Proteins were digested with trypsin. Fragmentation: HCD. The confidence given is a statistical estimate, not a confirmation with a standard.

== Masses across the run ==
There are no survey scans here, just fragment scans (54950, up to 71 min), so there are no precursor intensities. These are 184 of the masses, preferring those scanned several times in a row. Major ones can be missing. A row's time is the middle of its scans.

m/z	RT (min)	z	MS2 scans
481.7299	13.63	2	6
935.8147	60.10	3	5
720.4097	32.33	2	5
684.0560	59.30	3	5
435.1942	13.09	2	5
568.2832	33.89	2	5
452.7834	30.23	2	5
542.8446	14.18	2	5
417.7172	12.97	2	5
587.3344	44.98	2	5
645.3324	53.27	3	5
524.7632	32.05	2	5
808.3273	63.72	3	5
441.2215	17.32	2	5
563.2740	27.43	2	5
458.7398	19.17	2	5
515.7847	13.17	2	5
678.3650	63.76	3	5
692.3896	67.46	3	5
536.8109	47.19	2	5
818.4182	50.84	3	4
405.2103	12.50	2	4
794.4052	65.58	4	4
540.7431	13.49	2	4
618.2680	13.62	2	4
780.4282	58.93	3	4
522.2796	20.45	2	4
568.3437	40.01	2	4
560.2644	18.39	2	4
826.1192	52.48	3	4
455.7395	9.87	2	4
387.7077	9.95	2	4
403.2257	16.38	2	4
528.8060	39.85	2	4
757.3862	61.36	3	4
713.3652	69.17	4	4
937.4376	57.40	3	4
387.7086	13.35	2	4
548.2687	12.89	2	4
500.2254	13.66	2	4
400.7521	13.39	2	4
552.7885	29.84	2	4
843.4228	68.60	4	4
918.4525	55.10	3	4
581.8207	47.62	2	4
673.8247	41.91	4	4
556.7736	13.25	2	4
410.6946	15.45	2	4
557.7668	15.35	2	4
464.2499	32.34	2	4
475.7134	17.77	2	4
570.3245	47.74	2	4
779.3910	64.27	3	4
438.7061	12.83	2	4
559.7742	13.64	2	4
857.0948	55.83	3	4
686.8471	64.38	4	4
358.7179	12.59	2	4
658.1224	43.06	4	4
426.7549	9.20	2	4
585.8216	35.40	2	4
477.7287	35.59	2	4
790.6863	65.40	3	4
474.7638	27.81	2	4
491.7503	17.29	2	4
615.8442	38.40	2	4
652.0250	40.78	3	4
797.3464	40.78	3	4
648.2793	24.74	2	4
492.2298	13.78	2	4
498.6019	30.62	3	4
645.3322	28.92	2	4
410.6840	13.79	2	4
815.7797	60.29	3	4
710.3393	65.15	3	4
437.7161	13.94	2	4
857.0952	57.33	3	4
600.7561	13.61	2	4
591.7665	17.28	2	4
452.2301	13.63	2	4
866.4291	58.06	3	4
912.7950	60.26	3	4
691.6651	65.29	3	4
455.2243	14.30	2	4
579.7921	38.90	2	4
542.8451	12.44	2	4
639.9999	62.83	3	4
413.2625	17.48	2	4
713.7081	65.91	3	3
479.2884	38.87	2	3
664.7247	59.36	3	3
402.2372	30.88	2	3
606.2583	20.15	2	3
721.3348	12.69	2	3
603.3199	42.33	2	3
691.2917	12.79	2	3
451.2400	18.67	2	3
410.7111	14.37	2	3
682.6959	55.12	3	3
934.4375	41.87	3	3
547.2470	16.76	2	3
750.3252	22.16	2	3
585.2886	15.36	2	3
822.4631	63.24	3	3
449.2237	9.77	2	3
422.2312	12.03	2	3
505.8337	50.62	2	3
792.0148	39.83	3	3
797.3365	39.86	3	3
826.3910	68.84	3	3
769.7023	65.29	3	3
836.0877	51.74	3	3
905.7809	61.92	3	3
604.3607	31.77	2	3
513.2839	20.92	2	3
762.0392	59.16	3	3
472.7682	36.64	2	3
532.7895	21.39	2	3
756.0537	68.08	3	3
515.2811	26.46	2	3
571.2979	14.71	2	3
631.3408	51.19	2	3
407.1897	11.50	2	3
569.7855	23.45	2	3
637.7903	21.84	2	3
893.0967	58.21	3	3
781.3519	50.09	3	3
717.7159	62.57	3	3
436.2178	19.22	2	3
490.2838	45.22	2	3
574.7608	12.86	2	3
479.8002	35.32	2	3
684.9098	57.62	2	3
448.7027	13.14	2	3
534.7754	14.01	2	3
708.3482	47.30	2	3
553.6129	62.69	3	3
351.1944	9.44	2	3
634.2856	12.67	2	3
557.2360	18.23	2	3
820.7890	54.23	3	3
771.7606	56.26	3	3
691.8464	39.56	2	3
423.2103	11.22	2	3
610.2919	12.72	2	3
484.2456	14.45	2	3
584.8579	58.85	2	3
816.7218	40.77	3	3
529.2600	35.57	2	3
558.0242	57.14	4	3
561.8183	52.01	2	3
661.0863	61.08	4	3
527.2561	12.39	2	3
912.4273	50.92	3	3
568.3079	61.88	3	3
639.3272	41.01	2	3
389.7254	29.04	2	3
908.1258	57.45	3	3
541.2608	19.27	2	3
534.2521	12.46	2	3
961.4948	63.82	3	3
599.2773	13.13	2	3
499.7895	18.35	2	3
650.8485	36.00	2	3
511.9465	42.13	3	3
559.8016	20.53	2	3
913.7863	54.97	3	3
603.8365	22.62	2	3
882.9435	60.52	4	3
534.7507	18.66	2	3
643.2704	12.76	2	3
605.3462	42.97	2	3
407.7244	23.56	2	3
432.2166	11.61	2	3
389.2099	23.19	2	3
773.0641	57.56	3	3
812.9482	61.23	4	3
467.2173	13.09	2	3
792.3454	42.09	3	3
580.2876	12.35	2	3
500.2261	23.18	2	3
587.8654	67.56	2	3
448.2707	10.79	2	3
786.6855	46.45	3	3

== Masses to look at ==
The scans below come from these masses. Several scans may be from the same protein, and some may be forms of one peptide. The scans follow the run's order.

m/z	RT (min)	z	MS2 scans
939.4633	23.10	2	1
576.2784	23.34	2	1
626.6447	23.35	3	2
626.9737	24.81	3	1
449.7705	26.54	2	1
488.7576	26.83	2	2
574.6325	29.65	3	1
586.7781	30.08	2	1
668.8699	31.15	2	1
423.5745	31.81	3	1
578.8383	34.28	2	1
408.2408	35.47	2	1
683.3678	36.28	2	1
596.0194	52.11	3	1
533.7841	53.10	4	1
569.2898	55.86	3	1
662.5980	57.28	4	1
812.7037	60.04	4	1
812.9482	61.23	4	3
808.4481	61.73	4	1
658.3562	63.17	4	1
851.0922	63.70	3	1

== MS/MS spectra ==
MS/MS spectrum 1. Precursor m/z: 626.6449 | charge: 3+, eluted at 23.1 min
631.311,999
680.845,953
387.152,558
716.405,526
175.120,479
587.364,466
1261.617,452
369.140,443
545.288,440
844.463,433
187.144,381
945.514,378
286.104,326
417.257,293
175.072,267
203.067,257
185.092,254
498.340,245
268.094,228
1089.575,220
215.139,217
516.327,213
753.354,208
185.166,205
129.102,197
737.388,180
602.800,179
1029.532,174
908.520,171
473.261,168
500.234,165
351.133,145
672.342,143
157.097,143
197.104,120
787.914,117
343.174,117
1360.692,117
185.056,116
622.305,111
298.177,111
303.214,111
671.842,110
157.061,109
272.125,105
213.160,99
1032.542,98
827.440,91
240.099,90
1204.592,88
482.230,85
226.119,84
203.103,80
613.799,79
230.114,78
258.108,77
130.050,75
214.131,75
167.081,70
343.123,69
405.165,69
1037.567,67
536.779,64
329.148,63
Best match: DSTTIVGDGSTQEAVNKR
Estimated confidence: high, 99%
Other possibilities: n/a
What each peak is:
mz,ion
175.120,y1
303.214,y2
417.257,y3
516.327,y4
587.364,y5
716.405,y6
844.463,y7
945.514,y8
473.261,y8++
1032.542,y9
1089.575,y10
545.288,y10++
1204.592,y11
602.800,y11++
1261.617,y12
631.311,y12++
1360.692,y13
680.845,y13++
737.388,y14++
787.914,y15++
203.067,b2
405.165,b4
827.440,y7-NH3
536.779,y10-NH3++
622.305,y12-H2O++
671.842,y13-H2O++
185.056,b2-H2O
286.104,b3-H2O
387.152,b4-H2O
500.234,b5-H2O
175.072,a2
129.102,internal VG-CO
157.097,internal VG
185.092,internal TT-H2O
185.166,internal IV-CO
187.144,internal TI-CO
203.103,internal TT
213.160,internal IV
215.139,internal TI
230.114,internal TQ
240.099,internal QE-H2O
258.108,internal QE
272.125,internal VGD
329.148,internal QEA
672.342,y13-H2O++ M+1

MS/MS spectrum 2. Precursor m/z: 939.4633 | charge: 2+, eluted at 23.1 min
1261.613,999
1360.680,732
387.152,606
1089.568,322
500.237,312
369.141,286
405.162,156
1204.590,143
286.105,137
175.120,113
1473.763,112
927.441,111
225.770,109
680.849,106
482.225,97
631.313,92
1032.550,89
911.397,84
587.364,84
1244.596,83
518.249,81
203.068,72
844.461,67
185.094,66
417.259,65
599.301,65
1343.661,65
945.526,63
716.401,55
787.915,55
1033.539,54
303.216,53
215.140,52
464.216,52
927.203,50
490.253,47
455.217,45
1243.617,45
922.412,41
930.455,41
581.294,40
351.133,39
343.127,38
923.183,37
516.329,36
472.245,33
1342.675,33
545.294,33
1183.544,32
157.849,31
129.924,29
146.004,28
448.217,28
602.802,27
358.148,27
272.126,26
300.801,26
The same neutral mass as scan 1, in a different charge state and at about the same time. Recurring here: scan 1's y10++, y11, y11++, y12, y12++, y13, y13++ and y15++.
Best match: DSTTIVGDGSTQEAVNKR
Estimated confidence: high, 99%
Other possibilities: n/a
What each peak is:
mz,ion
175.120,y1
303.216,y2
417.259,y3
516.329,y4
587.364,y5
716.401,y6
844.461,y7
945.526,y8
1032.550,y9
1089.568,y10
545.294,y10++
1204.590,y11
602.802,y11++
1261.613,y12
631.313,y12++
1360.680,y13
680.849,y13++
1473.763,y14
787.915,y15++
203.068,b2
405.162,b4
518.249,b5
1243.617,y12-H2O
1244.596,y12-NH3
1342.675,y13-H2O
1343.661,y13-NH3
286.105,b3-H2O
387.152,b4-H2O
500.237,b5-H2O
599.301,b6-H2O
490.253,a5
930.455,parent-H2O++
215.140,internal TI
272.126,internal VGD

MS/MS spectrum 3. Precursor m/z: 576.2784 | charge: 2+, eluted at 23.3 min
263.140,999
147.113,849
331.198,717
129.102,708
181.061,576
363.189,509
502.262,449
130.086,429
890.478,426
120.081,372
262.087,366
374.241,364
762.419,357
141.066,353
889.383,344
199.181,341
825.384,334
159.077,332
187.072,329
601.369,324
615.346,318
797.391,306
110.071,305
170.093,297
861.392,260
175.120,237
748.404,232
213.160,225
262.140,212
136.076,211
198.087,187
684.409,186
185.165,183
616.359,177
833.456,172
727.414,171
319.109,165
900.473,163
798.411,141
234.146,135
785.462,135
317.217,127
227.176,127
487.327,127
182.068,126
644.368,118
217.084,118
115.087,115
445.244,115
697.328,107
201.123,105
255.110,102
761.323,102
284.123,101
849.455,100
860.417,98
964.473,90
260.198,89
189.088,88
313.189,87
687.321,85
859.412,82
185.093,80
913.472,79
Best match: NM[Oxidation]GAFLGNPSK
Estimated confidence: high, 99%
Other possibilities: n/a
What each peak is:
mz,ion
147.113,y1
234.146,y2
331.198,y3
445.244,y4
502.262,y5
615.346,y6
762.419,y7
833.456,y8
890.478,y9
262.087,b2
319.109,b3
129.102,y1-H2O
130.086,y1-NH3
313.189,y3-H2O
198.087,b2-CH4SO
255.110,b3-CH4SO
120.081,imm. F

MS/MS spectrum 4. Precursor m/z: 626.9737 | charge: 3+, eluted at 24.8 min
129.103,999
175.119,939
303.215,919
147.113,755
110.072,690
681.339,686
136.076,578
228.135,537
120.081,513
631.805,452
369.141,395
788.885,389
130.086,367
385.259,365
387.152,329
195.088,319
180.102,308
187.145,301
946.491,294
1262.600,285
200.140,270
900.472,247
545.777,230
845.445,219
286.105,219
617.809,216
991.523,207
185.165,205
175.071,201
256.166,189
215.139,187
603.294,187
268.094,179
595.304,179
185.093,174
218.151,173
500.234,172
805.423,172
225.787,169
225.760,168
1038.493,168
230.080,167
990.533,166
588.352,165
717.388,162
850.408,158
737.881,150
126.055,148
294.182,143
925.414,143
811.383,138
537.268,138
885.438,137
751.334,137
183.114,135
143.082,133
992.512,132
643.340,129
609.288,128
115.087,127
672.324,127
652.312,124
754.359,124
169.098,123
Against scan 1, the neutral mass is about 0.99 Da heavier. Shared peaks include that scan's y1 and y2. Moved by the same mass, divided by the ion's charge: scan 1's y5 to 588.352, y6 to 717.388, y7 to 845.445, y8 to 946.491, y10++ to 545.777.
Best match: DSTTIVGDGSTQEAVN[Deamidated]KR
Estimated confidence: high, 98%
Other possibilities: n/a
What each peak is:
mz,ion
175.119,y1
303.215,y2
588.352,y5
717.388,y6
845.445,y7
946.491,y8
545.777,y10++
603.294,y11++
1262.600,y12
631.805,y12++
681.339,y13++
737.881,y14++
537.268,y10-NH3++
672.324,y13-H2O++
286.105,b3-H2O
387.152,b4-H2O
500.234,b5-H2O
175.071,a2

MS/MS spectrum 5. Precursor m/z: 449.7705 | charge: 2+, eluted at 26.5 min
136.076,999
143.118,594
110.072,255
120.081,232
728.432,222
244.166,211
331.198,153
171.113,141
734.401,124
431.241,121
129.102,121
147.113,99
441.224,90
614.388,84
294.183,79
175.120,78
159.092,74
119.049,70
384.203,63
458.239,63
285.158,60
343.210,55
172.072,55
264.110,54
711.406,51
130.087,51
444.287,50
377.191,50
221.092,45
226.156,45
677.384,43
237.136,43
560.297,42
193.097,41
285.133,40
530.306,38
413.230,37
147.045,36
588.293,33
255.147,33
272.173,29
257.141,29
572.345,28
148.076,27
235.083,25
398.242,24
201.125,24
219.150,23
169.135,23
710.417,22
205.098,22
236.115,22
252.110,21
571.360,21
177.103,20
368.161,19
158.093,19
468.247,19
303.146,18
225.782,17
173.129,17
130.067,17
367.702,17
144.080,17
Best match: AVNGLLSPK
Estimated confidence: high, 99%
Other possibilities: n/a
What each peak is:
mz,ion
147.113,y1
244.166,y2
331.198,y3
444.287,y4
614.388,y6
728.432,y7
171.113,b2
285.158,b3
129.102,y1-H2O
130.087,y1-NH3
226.156,y2-H2O
710.417,y7-H2O
711.406,y7-NH3
143.118,a2
398.242,internal NGLL

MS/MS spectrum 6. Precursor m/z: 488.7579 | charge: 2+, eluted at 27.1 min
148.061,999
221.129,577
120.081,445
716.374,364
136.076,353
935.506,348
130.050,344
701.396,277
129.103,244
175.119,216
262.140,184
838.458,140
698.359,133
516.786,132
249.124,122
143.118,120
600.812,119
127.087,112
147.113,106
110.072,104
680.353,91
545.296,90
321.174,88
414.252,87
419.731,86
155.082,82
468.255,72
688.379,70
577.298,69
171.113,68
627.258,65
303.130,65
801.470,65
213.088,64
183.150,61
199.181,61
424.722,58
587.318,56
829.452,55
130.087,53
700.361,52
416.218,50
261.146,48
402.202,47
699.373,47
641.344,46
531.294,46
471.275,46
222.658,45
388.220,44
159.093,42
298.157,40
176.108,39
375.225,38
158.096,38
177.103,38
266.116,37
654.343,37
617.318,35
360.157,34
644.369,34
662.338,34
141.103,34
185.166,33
Best match: KWVSGTGIE
Estimated confidence: fairly high, 95%
Other possibilities: n/a
What each peak is:
mz,ion
148.061,y1
261.146,y2
662.338,y7
414.252,b3
716.374,b7
829.452,b8
130.050,y1-H2O
298.157,b2-NH3
641.344,b6-H2O
321.174,b6-H2O++
698.359,b7-H2O
688.379,a7
303.130,internal SGTG
159.093,imm. W

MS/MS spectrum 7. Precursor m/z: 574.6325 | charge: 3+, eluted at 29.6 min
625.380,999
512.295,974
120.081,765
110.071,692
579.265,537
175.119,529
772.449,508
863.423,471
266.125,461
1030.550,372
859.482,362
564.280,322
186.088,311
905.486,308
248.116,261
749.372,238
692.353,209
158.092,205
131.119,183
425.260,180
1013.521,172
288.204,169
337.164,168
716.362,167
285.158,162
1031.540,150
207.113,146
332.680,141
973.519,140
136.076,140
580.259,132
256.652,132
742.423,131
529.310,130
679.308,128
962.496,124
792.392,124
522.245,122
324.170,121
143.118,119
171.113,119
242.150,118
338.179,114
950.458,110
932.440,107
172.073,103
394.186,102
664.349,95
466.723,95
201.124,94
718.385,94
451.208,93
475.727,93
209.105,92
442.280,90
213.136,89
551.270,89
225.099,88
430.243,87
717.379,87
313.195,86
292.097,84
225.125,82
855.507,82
Best match: GAHAGQGLGNSFLSHIR
Estimated confidence: high, 99%
Other possibilities: n/a
What each peak is:
mz,ion
175.119,y1
288.204,y2
425.260,y3
213.136,y3++
512.295,y4
256.652,y4++
625.380,y5
313.195,y5++
772.449,y6
859.482,y7
430.243,y7++
973.519,y8
1030.550,y9
266.125,b3
337.164,b4
394.186,b5
522.245,b6
579.265,b7
692.353,b8
749.372,b9
863.423,b10
950.458,b11
475.727,b11++
158.092,y1-NH3
1013.521,y9-NH3
248.116,b3-H2O
932.440,b11-H2O
466.723,b11-H2O++
551.270,a7
143.118,internal GL-CO
171.113,internal GL
172.073,internal GN
186.088,internal GQ
201.124,internal LS
209.105,internal AH
225.099,internal SH
285.158,internal LGN
110.071,imm. H
120.081,imm. F
Likely also present: SGM[Oxidation]INVSPIGR/2 at m/z 573.80, with b3 292.097, y4 442.280, y5 529.310, y7 742.423, y8 855.507

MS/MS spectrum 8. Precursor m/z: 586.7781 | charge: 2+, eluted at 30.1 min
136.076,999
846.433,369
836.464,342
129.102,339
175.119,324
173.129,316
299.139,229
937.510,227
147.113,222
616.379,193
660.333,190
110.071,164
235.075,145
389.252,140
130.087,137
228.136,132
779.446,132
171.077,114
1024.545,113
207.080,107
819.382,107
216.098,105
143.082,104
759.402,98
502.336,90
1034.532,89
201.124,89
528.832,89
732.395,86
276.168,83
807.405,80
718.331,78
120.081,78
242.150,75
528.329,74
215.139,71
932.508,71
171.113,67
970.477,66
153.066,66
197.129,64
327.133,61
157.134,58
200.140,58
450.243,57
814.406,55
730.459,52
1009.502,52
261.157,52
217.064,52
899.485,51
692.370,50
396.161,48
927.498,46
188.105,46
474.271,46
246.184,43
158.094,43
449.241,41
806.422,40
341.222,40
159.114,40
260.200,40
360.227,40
Best match: YYSVGEEIGR
Estimated confidence: fairly high, 90%
Other possibilities: n/a
What each peak is:
mz,ion
175.119,y1
474.271,y4
660.333,y6
759.402,y7
846.433,y8
1009.502,y9
327.133,b2
158.094,y1-NH3
396.161,b3-H2O
299.139,a2
136.076,imm. Y

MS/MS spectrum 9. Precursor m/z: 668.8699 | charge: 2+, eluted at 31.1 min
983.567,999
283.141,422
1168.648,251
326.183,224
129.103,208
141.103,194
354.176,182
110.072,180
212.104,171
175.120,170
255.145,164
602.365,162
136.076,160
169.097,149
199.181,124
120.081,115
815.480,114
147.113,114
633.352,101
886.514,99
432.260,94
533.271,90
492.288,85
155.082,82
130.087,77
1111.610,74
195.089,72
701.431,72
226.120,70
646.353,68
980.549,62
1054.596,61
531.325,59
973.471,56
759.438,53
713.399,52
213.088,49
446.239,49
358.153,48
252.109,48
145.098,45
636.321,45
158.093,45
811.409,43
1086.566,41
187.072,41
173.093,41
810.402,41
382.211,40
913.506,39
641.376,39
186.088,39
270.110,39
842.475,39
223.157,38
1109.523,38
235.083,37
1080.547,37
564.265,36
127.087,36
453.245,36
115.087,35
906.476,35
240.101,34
Best match: APGGAPANVAVGISR
Estimated confidence: high, 99%
Other possibilities: n/a
What each peak is:
mz,ion
175.120,y1
432.260,y4
531.325,y5
602.365,y6
701.431,y7
815.480,y8
886.514,y9
983.567,y10
492.288,y10++
1054.596,y11
1111.610,y12
1168.648,y13
633.352,y14++
169.097,b2
226.120,b3
283.141,b4
354.176,b5
636.321,b8
158.093,y1-NH3
141.103,a2
255.145,a4
326.183,a5
127.087,internal PG-CO
155.082,internal PG
186.088,internal AN
212.104,internal PGG
382.211,internal PANV
453.245,internal PANVA

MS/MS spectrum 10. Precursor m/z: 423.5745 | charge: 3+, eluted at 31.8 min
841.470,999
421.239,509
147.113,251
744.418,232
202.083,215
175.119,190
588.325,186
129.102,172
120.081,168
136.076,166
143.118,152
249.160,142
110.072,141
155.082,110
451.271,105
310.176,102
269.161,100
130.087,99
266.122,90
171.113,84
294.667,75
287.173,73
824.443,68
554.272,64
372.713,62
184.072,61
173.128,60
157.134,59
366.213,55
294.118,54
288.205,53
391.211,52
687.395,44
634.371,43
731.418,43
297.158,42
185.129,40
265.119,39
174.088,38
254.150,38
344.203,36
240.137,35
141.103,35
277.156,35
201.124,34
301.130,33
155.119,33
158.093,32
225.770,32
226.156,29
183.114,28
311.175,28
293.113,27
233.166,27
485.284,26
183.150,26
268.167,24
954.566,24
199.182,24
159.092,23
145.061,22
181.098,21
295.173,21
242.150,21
Best match: IGGSLPGVHYIR
Estimated confidence: high, 99%
Other possibilities: n/a
What each peak is:
mz,ion
175.119,y1
288.205,y2
451.271,y3
588.325,y4
294.667,y4++
687.395,y5
344.203,y5++
744.418,y6
372.713,y6++
841.470,y7
421.239,y7++
954.566,y8
171.113,b2
158.093,y1-NH3
824.443,y7-NH3
297.158,b4-H2O
143.118,a2
145.061,internal GS
155.082,internal PG
173.128,internal SL-CO
183.114,internal SL-H2O
184.072,internal GGS-H2O
201.124,internal SL
202.083,internal GGS
249.160,internal YI-CO
254.150,internal PGV
268.167,internal LPG
277.156,internal YI
301.130,internal HY
391.211,internal PGVH
554.272,internal PGVHY
110.072,imm. H
136.076,imm. Y

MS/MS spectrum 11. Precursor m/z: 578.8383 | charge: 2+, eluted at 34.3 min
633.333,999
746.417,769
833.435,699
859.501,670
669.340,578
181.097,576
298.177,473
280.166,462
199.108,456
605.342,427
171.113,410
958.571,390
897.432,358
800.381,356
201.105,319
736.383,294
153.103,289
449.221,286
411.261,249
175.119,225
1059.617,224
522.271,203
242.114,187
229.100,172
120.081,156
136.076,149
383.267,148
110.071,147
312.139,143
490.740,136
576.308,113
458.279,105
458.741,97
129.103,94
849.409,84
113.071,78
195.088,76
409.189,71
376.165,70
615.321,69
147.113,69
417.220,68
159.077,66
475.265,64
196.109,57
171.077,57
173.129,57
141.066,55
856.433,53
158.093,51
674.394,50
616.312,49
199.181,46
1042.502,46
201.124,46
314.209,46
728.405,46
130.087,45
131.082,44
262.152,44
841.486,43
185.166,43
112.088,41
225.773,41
Best match: PTVLIGTSGVGR
Estimated confidence: high, 99%
Other possibilities: n/a
What each peak is:
mz,ion
175.119,y1
475.265,y5
576.308,y6
633.333,y7
746.417,y8
859.501,y9
958.571,y10
1059.617,y11
199.108,b2
298.177,b3
411.261,b4
158.093,y1-NH3
615.321,y7-H2O
616.312,y7-NH3
728.405,y8-H2O
841.486,y9-H2O
181.097,b2-H2O
280.166,b3-H2O
171.113,a2
383.267,a4
131.082,internal GT-CO
141.066,internal GT-H2O
159.077,internal GT
173.129,internal TV-CO
201.124,internal TV
314.209,internal TVL
112.088,imm. R-NH3

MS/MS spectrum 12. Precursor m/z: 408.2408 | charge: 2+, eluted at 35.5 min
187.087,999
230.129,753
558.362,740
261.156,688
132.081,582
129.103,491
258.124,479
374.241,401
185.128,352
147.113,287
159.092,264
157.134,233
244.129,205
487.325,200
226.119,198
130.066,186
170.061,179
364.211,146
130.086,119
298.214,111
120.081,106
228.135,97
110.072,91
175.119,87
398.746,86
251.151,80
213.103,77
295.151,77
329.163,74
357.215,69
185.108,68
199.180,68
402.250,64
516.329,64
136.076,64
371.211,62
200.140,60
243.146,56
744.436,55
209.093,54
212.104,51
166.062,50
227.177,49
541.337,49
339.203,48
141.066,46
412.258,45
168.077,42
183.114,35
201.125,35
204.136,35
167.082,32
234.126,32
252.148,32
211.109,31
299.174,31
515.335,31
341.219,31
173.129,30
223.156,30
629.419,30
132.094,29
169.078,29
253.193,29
Best match: AWALLNK
Estimated confidence: high, 98%
Other possibilities: n/a
What each peak is:
mz,ion
147.113,y1
261.156,y2
374.241,y3
487.325,y4
558.362,y5
744.436,y6
258.124,b2
329.163,b3
129.103,y1-H2O
130.086,y1-NH3
243.146,y2-H2O
244.129,y2-NH3
357.215,y3-NH3
541.337,y5-NH3
364.211,y6-NH3++
230.129,a2
157.134,internal AL-CO
185.128,internal AL
199.180,internal LL-CO
200.140,internal LN-CO
227.177,internal LL
228.135,internal LN
298.214,internal ALL
341.219,internal LLN
371.211,internal WAL
412.258,internal ALLN
159.092,imm. W

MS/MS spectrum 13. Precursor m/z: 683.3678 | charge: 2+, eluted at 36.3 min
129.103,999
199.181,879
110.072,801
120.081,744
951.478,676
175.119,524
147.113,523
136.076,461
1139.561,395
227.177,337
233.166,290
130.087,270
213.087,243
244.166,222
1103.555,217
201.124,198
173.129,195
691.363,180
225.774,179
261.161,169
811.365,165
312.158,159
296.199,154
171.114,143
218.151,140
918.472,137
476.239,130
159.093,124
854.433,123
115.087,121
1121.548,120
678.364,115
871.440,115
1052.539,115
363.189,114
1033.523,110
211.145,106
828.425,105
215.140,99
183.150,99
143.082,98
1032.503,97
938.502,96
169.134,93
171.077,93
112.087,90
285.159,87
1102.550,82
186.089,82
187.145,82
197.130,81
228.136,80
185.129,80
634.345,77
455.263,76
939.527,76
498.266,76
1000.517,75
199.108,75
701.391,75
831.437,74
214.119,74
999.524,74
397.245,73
Best match: LLSTPYNTLSEK
Estimated confidence: high, 99%
Other possibilities: n/a
What each peak is:
mz,ion
147.113,y1
363.189,y3
691.363,y6
854.433,y7
951.478,y8
476.239,y8++
1052.539,y9
1139.561,y10
227.177,b2
129.103,y1-H2O
130.087,y1-NH3
1121.548,y10-H2O
296.199,b3-H2O
397.245,b4-H2O
199.181,a2
136.076,imm. Y

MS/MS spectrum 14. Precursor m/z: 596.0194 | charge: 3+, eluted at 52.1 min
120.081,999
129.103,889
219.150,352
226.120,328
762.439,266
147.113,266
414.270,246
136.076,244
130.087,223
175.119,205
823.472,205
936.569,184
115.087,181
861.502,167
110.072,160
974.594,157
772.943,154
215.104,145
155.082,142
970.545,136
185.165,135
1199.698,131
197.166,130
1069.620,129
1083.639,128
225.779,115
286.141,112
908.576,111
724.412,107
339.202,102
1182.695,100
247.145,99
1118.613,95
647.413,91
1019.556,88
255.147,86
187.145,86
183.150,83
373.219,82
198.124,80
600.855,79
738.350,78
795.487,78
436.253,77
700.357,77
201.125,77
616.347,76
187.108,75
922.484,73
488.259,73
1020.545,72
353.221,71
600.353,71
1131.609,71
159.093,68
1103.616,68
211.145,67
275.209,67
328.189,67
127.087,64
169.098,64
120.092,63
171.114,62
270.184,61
Best match: not identified

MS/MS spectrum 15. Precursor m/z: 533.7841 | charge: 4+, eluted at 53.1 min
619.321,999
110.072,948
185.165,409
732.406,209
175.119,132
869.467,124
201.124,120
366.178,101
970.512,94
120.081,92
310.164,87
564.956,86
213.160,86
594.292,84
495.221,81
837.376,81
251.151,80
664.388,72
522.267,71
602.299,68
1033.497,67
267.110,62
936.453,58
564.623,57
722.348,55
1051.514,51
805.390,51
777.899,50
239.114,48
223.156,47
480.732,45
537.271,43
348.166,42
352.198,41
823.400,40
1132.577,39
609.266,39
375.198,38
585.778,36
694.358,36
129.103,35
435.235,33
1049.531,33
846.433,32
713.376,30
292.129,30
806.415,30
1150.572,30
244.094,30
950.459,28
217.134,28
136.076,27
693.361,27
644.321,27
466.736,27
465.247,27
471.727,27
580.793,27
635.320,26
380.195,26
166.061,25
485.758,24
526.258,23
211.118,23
Best match: LIDVHEVQDITHLPFAER
Estimated confidence: low, 50%
Other possibilities: LVDIHEVQDITHLPFAER [low, 40%]
The fragments do not clearly separate these candidates.
What each peak is (top candidate):
mz,ion
175.119,y1
375.198,y3
522.267,y4
619.321,y5
310.164,y5++
732.406,y6
869.467,y7
435.235,y7++
970.512,y8
485.758,y8++
713.376,y12++
777.899,y13++
846.433,y14++
564.623,y14+++
1049.531,b9
602.299,y5-NH3
211.118,internal TH-CO
223.156,internal HL-CO
239.114,internal TH
244.094,internal QD
251.151,internal HL
267.110,internal HE
348.166,internal VHE-H2O
352.198,internal ITH
366.178,internal VHE
465.247,internal IDVH
110.072,imm. H
120.081,imm. F
564.956,y14+++ M+1

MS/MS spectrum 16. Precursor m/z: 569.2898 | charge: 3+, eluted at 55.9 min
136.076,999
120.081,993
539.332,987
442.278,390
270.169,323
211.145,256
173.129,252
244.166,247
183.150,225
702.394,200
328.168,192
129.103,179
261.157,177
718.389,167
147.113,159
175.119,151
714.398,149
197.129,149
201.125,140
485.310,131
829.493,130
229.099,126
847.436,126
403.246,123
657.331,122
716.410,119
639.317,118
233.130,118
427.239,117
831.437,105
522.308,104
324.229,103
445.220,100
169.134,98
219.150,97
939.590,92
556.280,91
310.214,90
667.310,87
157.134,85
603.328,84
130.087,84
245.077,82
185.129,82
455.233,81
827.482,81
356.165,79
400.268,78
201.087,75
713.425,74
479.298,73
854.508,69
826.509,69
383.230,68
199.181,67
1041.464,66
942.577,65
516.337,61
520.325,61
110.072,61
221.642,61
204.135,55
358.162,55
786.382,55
Best match: PMVVETFAEYPPLGR
Estimated confidence: high, 99%
Other possibilities: n/a
What each peak is:
mz,ion
175.119,y1
442.278,y4
221.642,y4++
539.332,y5
270.169,y5++
702.394,y6
831.437,y7
229.099,b2
328.168,b3
427.239,b4
556.280,b5
657.331,b6
522.308,y5-NH3
639.317,b6-H2O
786.382,b7-H2O
183.150,internal PL-CO
201.087,internal AE
211.145,internal PL
120.081,imm. F
136.076,imm. Y

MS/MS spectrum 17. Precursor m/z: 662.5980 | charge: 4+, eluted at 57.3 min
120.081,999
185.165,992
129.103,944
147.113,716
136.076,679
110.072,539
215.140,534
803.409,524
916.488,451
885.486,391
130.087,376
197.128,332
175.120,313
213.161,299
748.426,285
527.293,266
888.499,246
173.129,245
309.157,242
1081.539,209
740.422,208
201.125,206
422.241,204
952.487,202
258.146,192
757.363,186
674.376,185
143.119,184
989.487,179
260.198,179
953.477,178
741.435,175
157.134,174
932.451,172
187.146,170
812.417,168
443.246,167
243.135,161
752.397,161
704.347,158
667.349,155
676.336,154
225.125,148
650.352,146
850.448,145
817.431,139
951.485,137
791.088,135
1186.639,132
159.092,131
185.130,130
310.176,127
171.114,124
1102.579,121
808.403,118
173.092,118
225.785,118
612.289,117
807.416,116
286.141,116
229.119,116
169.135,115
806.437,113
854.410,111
Best match: VIN[Deamidated]DRFGIVEGLM[Oxidation]TTVHSLTATQK
Estimated confidence: low, 45%
Other possibilities: VIN[Deamidated]DRFGIVEGLM[Oxidation]TTVHSITATQK [low, 45%]
Leucine and isoleucine cannot be told apart here.
What each peak is (top candidate):
mz,ion
147.113,y1
748.426,y7
885.486,y8
443.246,y8++
1186.639,y11
667.349,y12++
752.397,y14++
812.417,y22+++
213.161,b2
803.409,b7
916.488,b8
129.103,y1-H2O
130.087,y1-NH3
258.146,y2-NH3
808.403,y15-NH3++
310.176,b3-H2O
185.165,a2
888.499,a8
143.119,internal GI-CO
171.114,internal GI
173.092,internal TA
173.129,internal TV-CO
187.146,internal LT-CO
197.128,internal LT-H2O
201.125,internal TV
215.140,internal LT
229.119,internal IN[Deamidated]
286.141,internal VEG
110.072,imm. H
120.081,imm. F

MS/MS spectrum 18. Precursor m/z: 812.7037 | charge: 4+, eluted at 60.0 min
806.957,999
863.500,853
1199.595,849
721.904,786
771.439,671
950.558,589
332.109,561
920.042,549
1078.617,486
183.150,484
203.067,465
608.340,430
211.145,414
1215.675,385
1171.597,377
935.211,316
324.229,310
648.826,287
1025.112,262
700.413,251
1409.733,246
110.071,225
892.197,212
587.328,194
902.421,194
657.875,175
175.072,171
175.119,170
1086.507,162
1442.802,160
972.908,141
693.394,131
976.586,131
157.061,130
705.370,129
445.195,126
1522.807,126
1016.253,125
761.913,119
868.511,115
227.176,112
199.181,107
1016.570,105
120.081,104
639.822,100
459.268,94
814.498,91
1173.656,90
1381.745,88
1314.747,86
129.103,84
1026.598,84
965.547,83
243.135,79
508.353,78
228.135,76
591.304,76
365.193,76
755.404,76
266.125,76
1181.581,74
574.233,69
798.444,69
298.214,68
Best match: SDELEATRPSIPILLAVGAVHQHLIQNGLR
Estimated confidence: high, 99%
Other possibilities: n/a
What each peak is:
mz,ion
175.119,y1
459.268,y4
587.328,y5
700.413,y6
950.558,y8
1078.617,y9
1215.675,y10
608.340,y10++
1314.747,y11
657.875,y11++
693.394,y12++
1442.802,y13
721.904,y13++
771.439,y14++
806.957,y15++
863.500,y16++
920.042,y17++
976.586,y18++
1025.112,y19++
868.511,y24+++
892.197,y25+++
935.211,y26+++
972.908,y27+++
203.067,b2
332.109,b3
445.195,b4
574.233,b5
902.421,b8
1086.507,b10
1199.595,b11
648.826,b12++
1409.733,b13
705.370,b13++
1522.807,b14
761.913,b14++
798.444,y15-NH3++
1181.581,b11-H2O
639.822,b12-H2O++
175.072,a2
1171.597,a11
1381.745,a13
183.150,internal IP-CO
199.181,internal IL-CO
211.145,internal IP
227.176,internal IL
228.135,internal AVG
243.135,internal EL
266.125,internal HQ
298.214,internal LLA
324.229,internal IPI
365.193,internal VHQ
508.353,internal PILLA
110.071,imm. H

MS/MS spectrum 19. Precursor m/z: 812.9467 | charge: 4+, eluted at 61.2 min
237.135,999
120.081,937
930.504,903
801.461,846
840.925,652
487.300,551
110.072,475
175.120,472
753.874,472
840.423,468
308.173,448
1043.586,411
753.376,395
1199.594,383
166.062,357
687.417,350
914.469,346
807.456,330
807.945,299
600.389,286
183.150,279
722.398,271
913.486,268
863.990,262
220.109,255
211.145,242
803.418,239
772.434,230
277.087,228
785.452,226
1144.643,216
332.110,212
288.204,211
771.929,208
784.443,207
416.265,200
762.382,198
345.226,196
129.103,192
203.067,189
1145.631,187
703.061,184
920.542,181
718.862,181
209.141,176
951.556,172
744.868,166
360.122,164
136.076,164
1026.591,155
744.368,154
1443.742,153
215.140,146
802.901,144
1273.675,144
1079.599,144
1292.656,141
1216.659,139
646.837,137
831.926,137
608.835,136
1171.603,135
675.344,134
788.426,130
Compared with scan 18, the neutral mass is about 0.97 Da heavier. Shared peaks include scan 18's b2, b3, b11 and y1. Shifted by that mass, divided by the ion's charge: scan 18's y9 to 1079.599, y10 to 1216.659, y10++ to 608.835, y13++ to 722.398, y14++ to 771.929.
Best match: SDELEATRPSIPILLAVGAVHQHLIQN[Deamidated]GLR
Estimated confidence: fairly high, 85%
Other possibilities: SDELEATRPSIPILLAVGAVHQHLIQ[Deamidated]NGLR [very low, 5%]
The peaks do not settle the modification site.
What each peak is (top candidate):
mz,ion
175.120,y1
288.204,y2
345.226,y3
1079.599,y9
1216.659,y10
608.835,y10++
722.398,y13++
771.929,y14++
807.456,y15++
863.990,y16++
920.542,y17++
203.067,b2
332.110,b3
1199.594,b11
1171.603,a11
308.173,internal AVH
110.072,imm. H
772.434,y14++ M+1

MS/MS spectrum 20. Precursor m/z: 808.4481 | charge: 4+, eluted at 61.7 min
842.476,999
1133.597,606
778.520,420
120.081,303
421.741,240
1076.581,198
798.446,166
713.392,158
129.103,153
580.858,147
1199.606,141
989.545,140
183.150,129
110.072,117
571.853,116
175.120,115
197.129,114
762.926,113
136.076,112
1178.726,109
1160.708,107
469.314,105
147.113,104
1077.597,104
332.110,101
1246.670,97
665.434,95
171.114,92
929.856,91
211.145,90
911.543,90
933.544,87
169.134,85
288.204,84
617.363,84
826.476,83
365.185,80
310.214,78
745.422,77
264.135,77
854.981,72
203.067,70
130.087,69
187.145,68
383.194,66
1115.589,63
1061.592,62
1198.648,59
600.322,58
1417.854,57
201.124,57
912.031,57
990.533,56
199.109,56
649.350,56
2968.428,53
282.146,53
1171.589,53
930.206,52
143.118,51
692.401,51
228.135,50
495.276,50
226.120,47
Best match: SDELEATRPSIPILLAVGAVHQHLIQN[Ammonia-loss]GLR
Estimated confidence: very low, 25%
Other possibilities: SDELEATRPSIPILLAVGAVHQHLIQ[Ammonia-loss]NGLR [very low, 10%]
The peaks do not settle the modification site.
What each peak is (top candidate):
mz,ion
175.120,y1
288.204,y2
1061.592,y9
1198.648,y10
713.392,y13++
762.926,y14++
798.446,y15++
854.981,y16++
203.067,b2
332.110,b3
1077.597,parent+++
228.135,internal AVG
110.072,imm. H

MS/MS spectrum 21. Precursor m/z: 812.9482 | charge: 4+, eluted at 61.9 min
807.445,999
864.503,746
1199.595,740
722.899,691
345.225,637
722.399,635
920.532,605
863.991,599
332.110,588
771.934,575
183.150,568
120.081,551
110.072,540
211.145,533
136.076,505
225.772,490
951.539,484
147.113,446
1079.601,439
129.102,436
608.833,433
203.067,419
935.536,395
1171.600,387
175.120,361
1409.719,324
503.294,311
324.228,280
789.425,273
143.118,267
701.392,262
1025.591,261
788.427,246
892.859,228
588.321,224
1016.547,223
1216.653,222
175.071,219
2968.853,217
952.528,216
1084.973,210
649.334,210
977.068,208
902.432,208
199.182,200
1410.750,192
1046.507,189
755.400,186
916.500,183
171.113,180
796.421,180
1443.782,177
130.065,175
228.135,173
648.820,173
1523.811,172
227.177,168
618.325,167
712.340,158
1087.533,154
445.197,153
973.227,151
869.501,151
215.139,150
The same precursor as scan 19. Shared peaks include that scan's y9, y10, y10++, y13++, y14++, y15++, y16++ and y17++.
Best match: SDELEATRPSIPILLAVGAVHQHLIQN[Deamidated]GLR
Estimated confidence: fairly high, 95%
Other possibilities: n/a
What each peak is:
mz,ion
175.120,y1
345.225,y3
588.321,y5
701.392,y6
951.539,y8
1079.601,y9
1216.653,y10
608.833,y10++
1443.782,y13
722.399,y13++
771.934,y14++
807.445,y15++
863.991,y16++
920.532,y17++
977.068,y18++
1025.591,y19++
935.536,y26+++
973.227,y27+++
203.067,b2
332.110,b3
445.197,b4
902.432,b8
1199.595,b11
648.820,b12++
1409.719,b13
175.071,a2
1171.600,a11
143.118,internal AV-CO
171.113,internal AV
183.150,internal IP-CO
199.182,internal IL-CO
211.145,internal IP
227.177,internal IL
228.135,internal AVG
324.228,internal IPI
110.072,imm. H
722.899,y13++ M+1

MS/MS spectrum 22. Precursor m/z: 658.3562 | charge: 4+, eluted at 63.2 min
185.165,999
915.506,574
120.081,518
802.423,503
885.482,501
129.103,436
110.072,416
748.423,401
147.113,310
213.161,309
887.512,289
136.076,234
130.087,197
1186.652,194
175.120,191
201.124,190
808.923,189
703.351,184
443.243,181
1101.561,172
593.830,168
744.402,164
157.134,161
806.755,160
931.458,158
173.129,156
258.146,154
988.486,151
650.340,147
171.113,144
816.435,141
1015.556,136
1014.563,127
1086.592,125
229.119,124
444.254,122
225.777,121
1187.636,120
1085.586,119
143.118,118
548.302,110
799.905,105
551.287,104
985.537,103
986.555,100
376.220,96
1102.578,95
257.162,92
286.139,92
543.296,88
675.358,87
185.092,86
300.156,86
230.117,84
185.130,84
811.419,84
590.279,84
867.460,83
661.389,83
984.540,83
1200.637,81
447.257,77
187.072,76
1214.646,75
Best match: VINDRFGIVEGLMTTVHSLTATQK
Estimated confidence: low, 50%
Other possibilities: VINDRFGIVEGLMTTVHSITATQK [low, 50%]
Leucine and isoleucine cannot be told apart here.
What each peak is (top candidate):
mz,ion
147.113,y1
376.220,y3
447.257,y4
548.302,y5
661.389,y6
748.423,y7
885.482,y8
443.243,y8++
984.540,y9
1085.586,y10
543.296,y10++
1186.652,y11
593.830,y11++
744.402,y14++
808.923,y15++
806.755,y22+++
213.161,b2
802.423,b7
915.506,b8
1014.563,b9
1200.637,b11
129.103,y1-H2O
130.087,y1-NH3
257.162,y2-H2O
258.146,y2-NH3
867.460,y8-H2O
650.340,y12-H2O++
799.905,y15-H2O++
1086.592,y20-NH3++
185.165,a2
887.512,a8
143.118,internal GI-CO
171.113,internal GI
173.129,internal TV-CO
187.072,internal EG
201.124,internal TV
229.119,internal VE
286.139,internal VEG
300.156,internal EGL
110.072,imm. H
120.081,imm. F
985.537,y9 M+1

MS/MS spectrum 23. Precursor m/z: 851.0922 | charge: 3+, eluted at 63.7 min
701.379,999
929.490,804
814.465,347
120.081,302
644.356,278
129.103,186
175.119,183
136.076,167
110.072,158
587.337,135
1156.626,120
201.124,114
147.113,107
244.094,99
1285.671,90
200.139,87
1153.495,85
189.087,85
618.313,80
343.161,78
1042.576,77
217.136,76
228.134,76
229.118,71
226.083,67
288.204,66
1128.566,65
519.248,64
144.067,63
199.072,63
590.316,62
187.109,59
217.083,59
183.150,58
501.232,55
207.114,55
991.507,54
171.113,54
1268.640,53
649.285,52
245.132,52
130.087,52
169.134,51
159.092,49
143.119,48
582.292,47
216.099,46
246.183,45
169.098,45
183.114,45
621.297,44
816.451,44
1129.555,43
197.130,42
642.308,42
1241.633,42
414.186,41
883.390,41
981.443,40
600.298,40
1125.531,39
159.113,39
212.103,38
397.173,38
Best match: VSSSSGISFEDGIENIDIGGPAMIR
Estimated confidence: fairly high, 90%
Other possibilities: n/a
What each peak is:
mz,ion
175.119,y1
288.204,y2
587.337,y5
644.356,y6
701.379,y7
814.465,y8
929.490,y9
1042.576,y10
1156.626,y11
1285.671,y12
187.109,b2
618.313,b7
1153.495,b12
1268.640,y12-NH3
169.098,b2-H2O
343.161,b4-H2O
600.298,b7-H2O
159.113,a2
590.316,a7
143.119,internal GI-CO
171.113,internal GI
183.114,internal IS-H2O
200.139,internal NI-CO
201.124,internal IS
212.103,internal GGP
216.099,internal EN-CO
217.136,internal MI-CO
226.083,internal EN-H2O
228.134,internal NI
229.118,internal ID
244.094,internal EN
245.132,internal MI
120.081,imm. F

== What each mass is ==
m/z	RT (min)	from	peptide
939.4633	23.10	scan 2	DSTTIVGDGSTQEAVNKR
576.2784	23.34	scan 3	NM[Oxidation]GAFLGNPSK
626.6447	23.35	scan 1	DSTTIVGDGSTQEAVNKR
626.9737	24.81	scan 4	DSTTIVGDGSTQEAVN[Deamidated]KR
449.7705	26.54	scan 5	AVNGLLSPK
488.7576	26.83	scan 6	KWVSGTGIE
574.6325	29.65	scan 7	GAHAGQGLGNSFLSHIR
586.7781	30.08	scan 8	YYSVGEEIGR
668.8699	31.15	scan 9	APGGAPANVAVGISR
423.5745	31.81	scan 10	IGGSLPGVHYIR
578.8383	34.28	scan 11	PTVLIGTSGVGR
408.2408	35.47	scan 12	AWALLNK
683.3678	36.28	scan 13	LLSTPYNTLSEK
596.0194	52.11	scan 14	unknown
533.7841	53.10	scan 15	LIDVHEVQDITHLPFAER (uncertain)
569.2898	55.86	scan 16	PMVVETFAEYPPLGR
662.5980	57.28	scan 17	VIN[Deamidated]DRFGIVEGLM[Oxidation]TTVHSLTATQK (I or L uncertain)
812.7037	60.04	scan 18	SDELEATRPSIPILLAVGAVHQHLIQNGLR
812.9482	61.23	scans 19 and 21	SDELEATRPSIPILLAVGAVHQHLIQN[Deamidated]GLR
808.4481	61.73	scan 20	SDELEATRPSIPILLAVGAVHQHLIQN[Ammonia-loss]GLR (only a guess)
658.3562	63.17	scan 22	VINDRFGIVEGLMTTVHSLTATQK (I or L uncertain)
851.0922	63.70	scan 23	VSSSSGISFEDGIENIDIGGPAMIR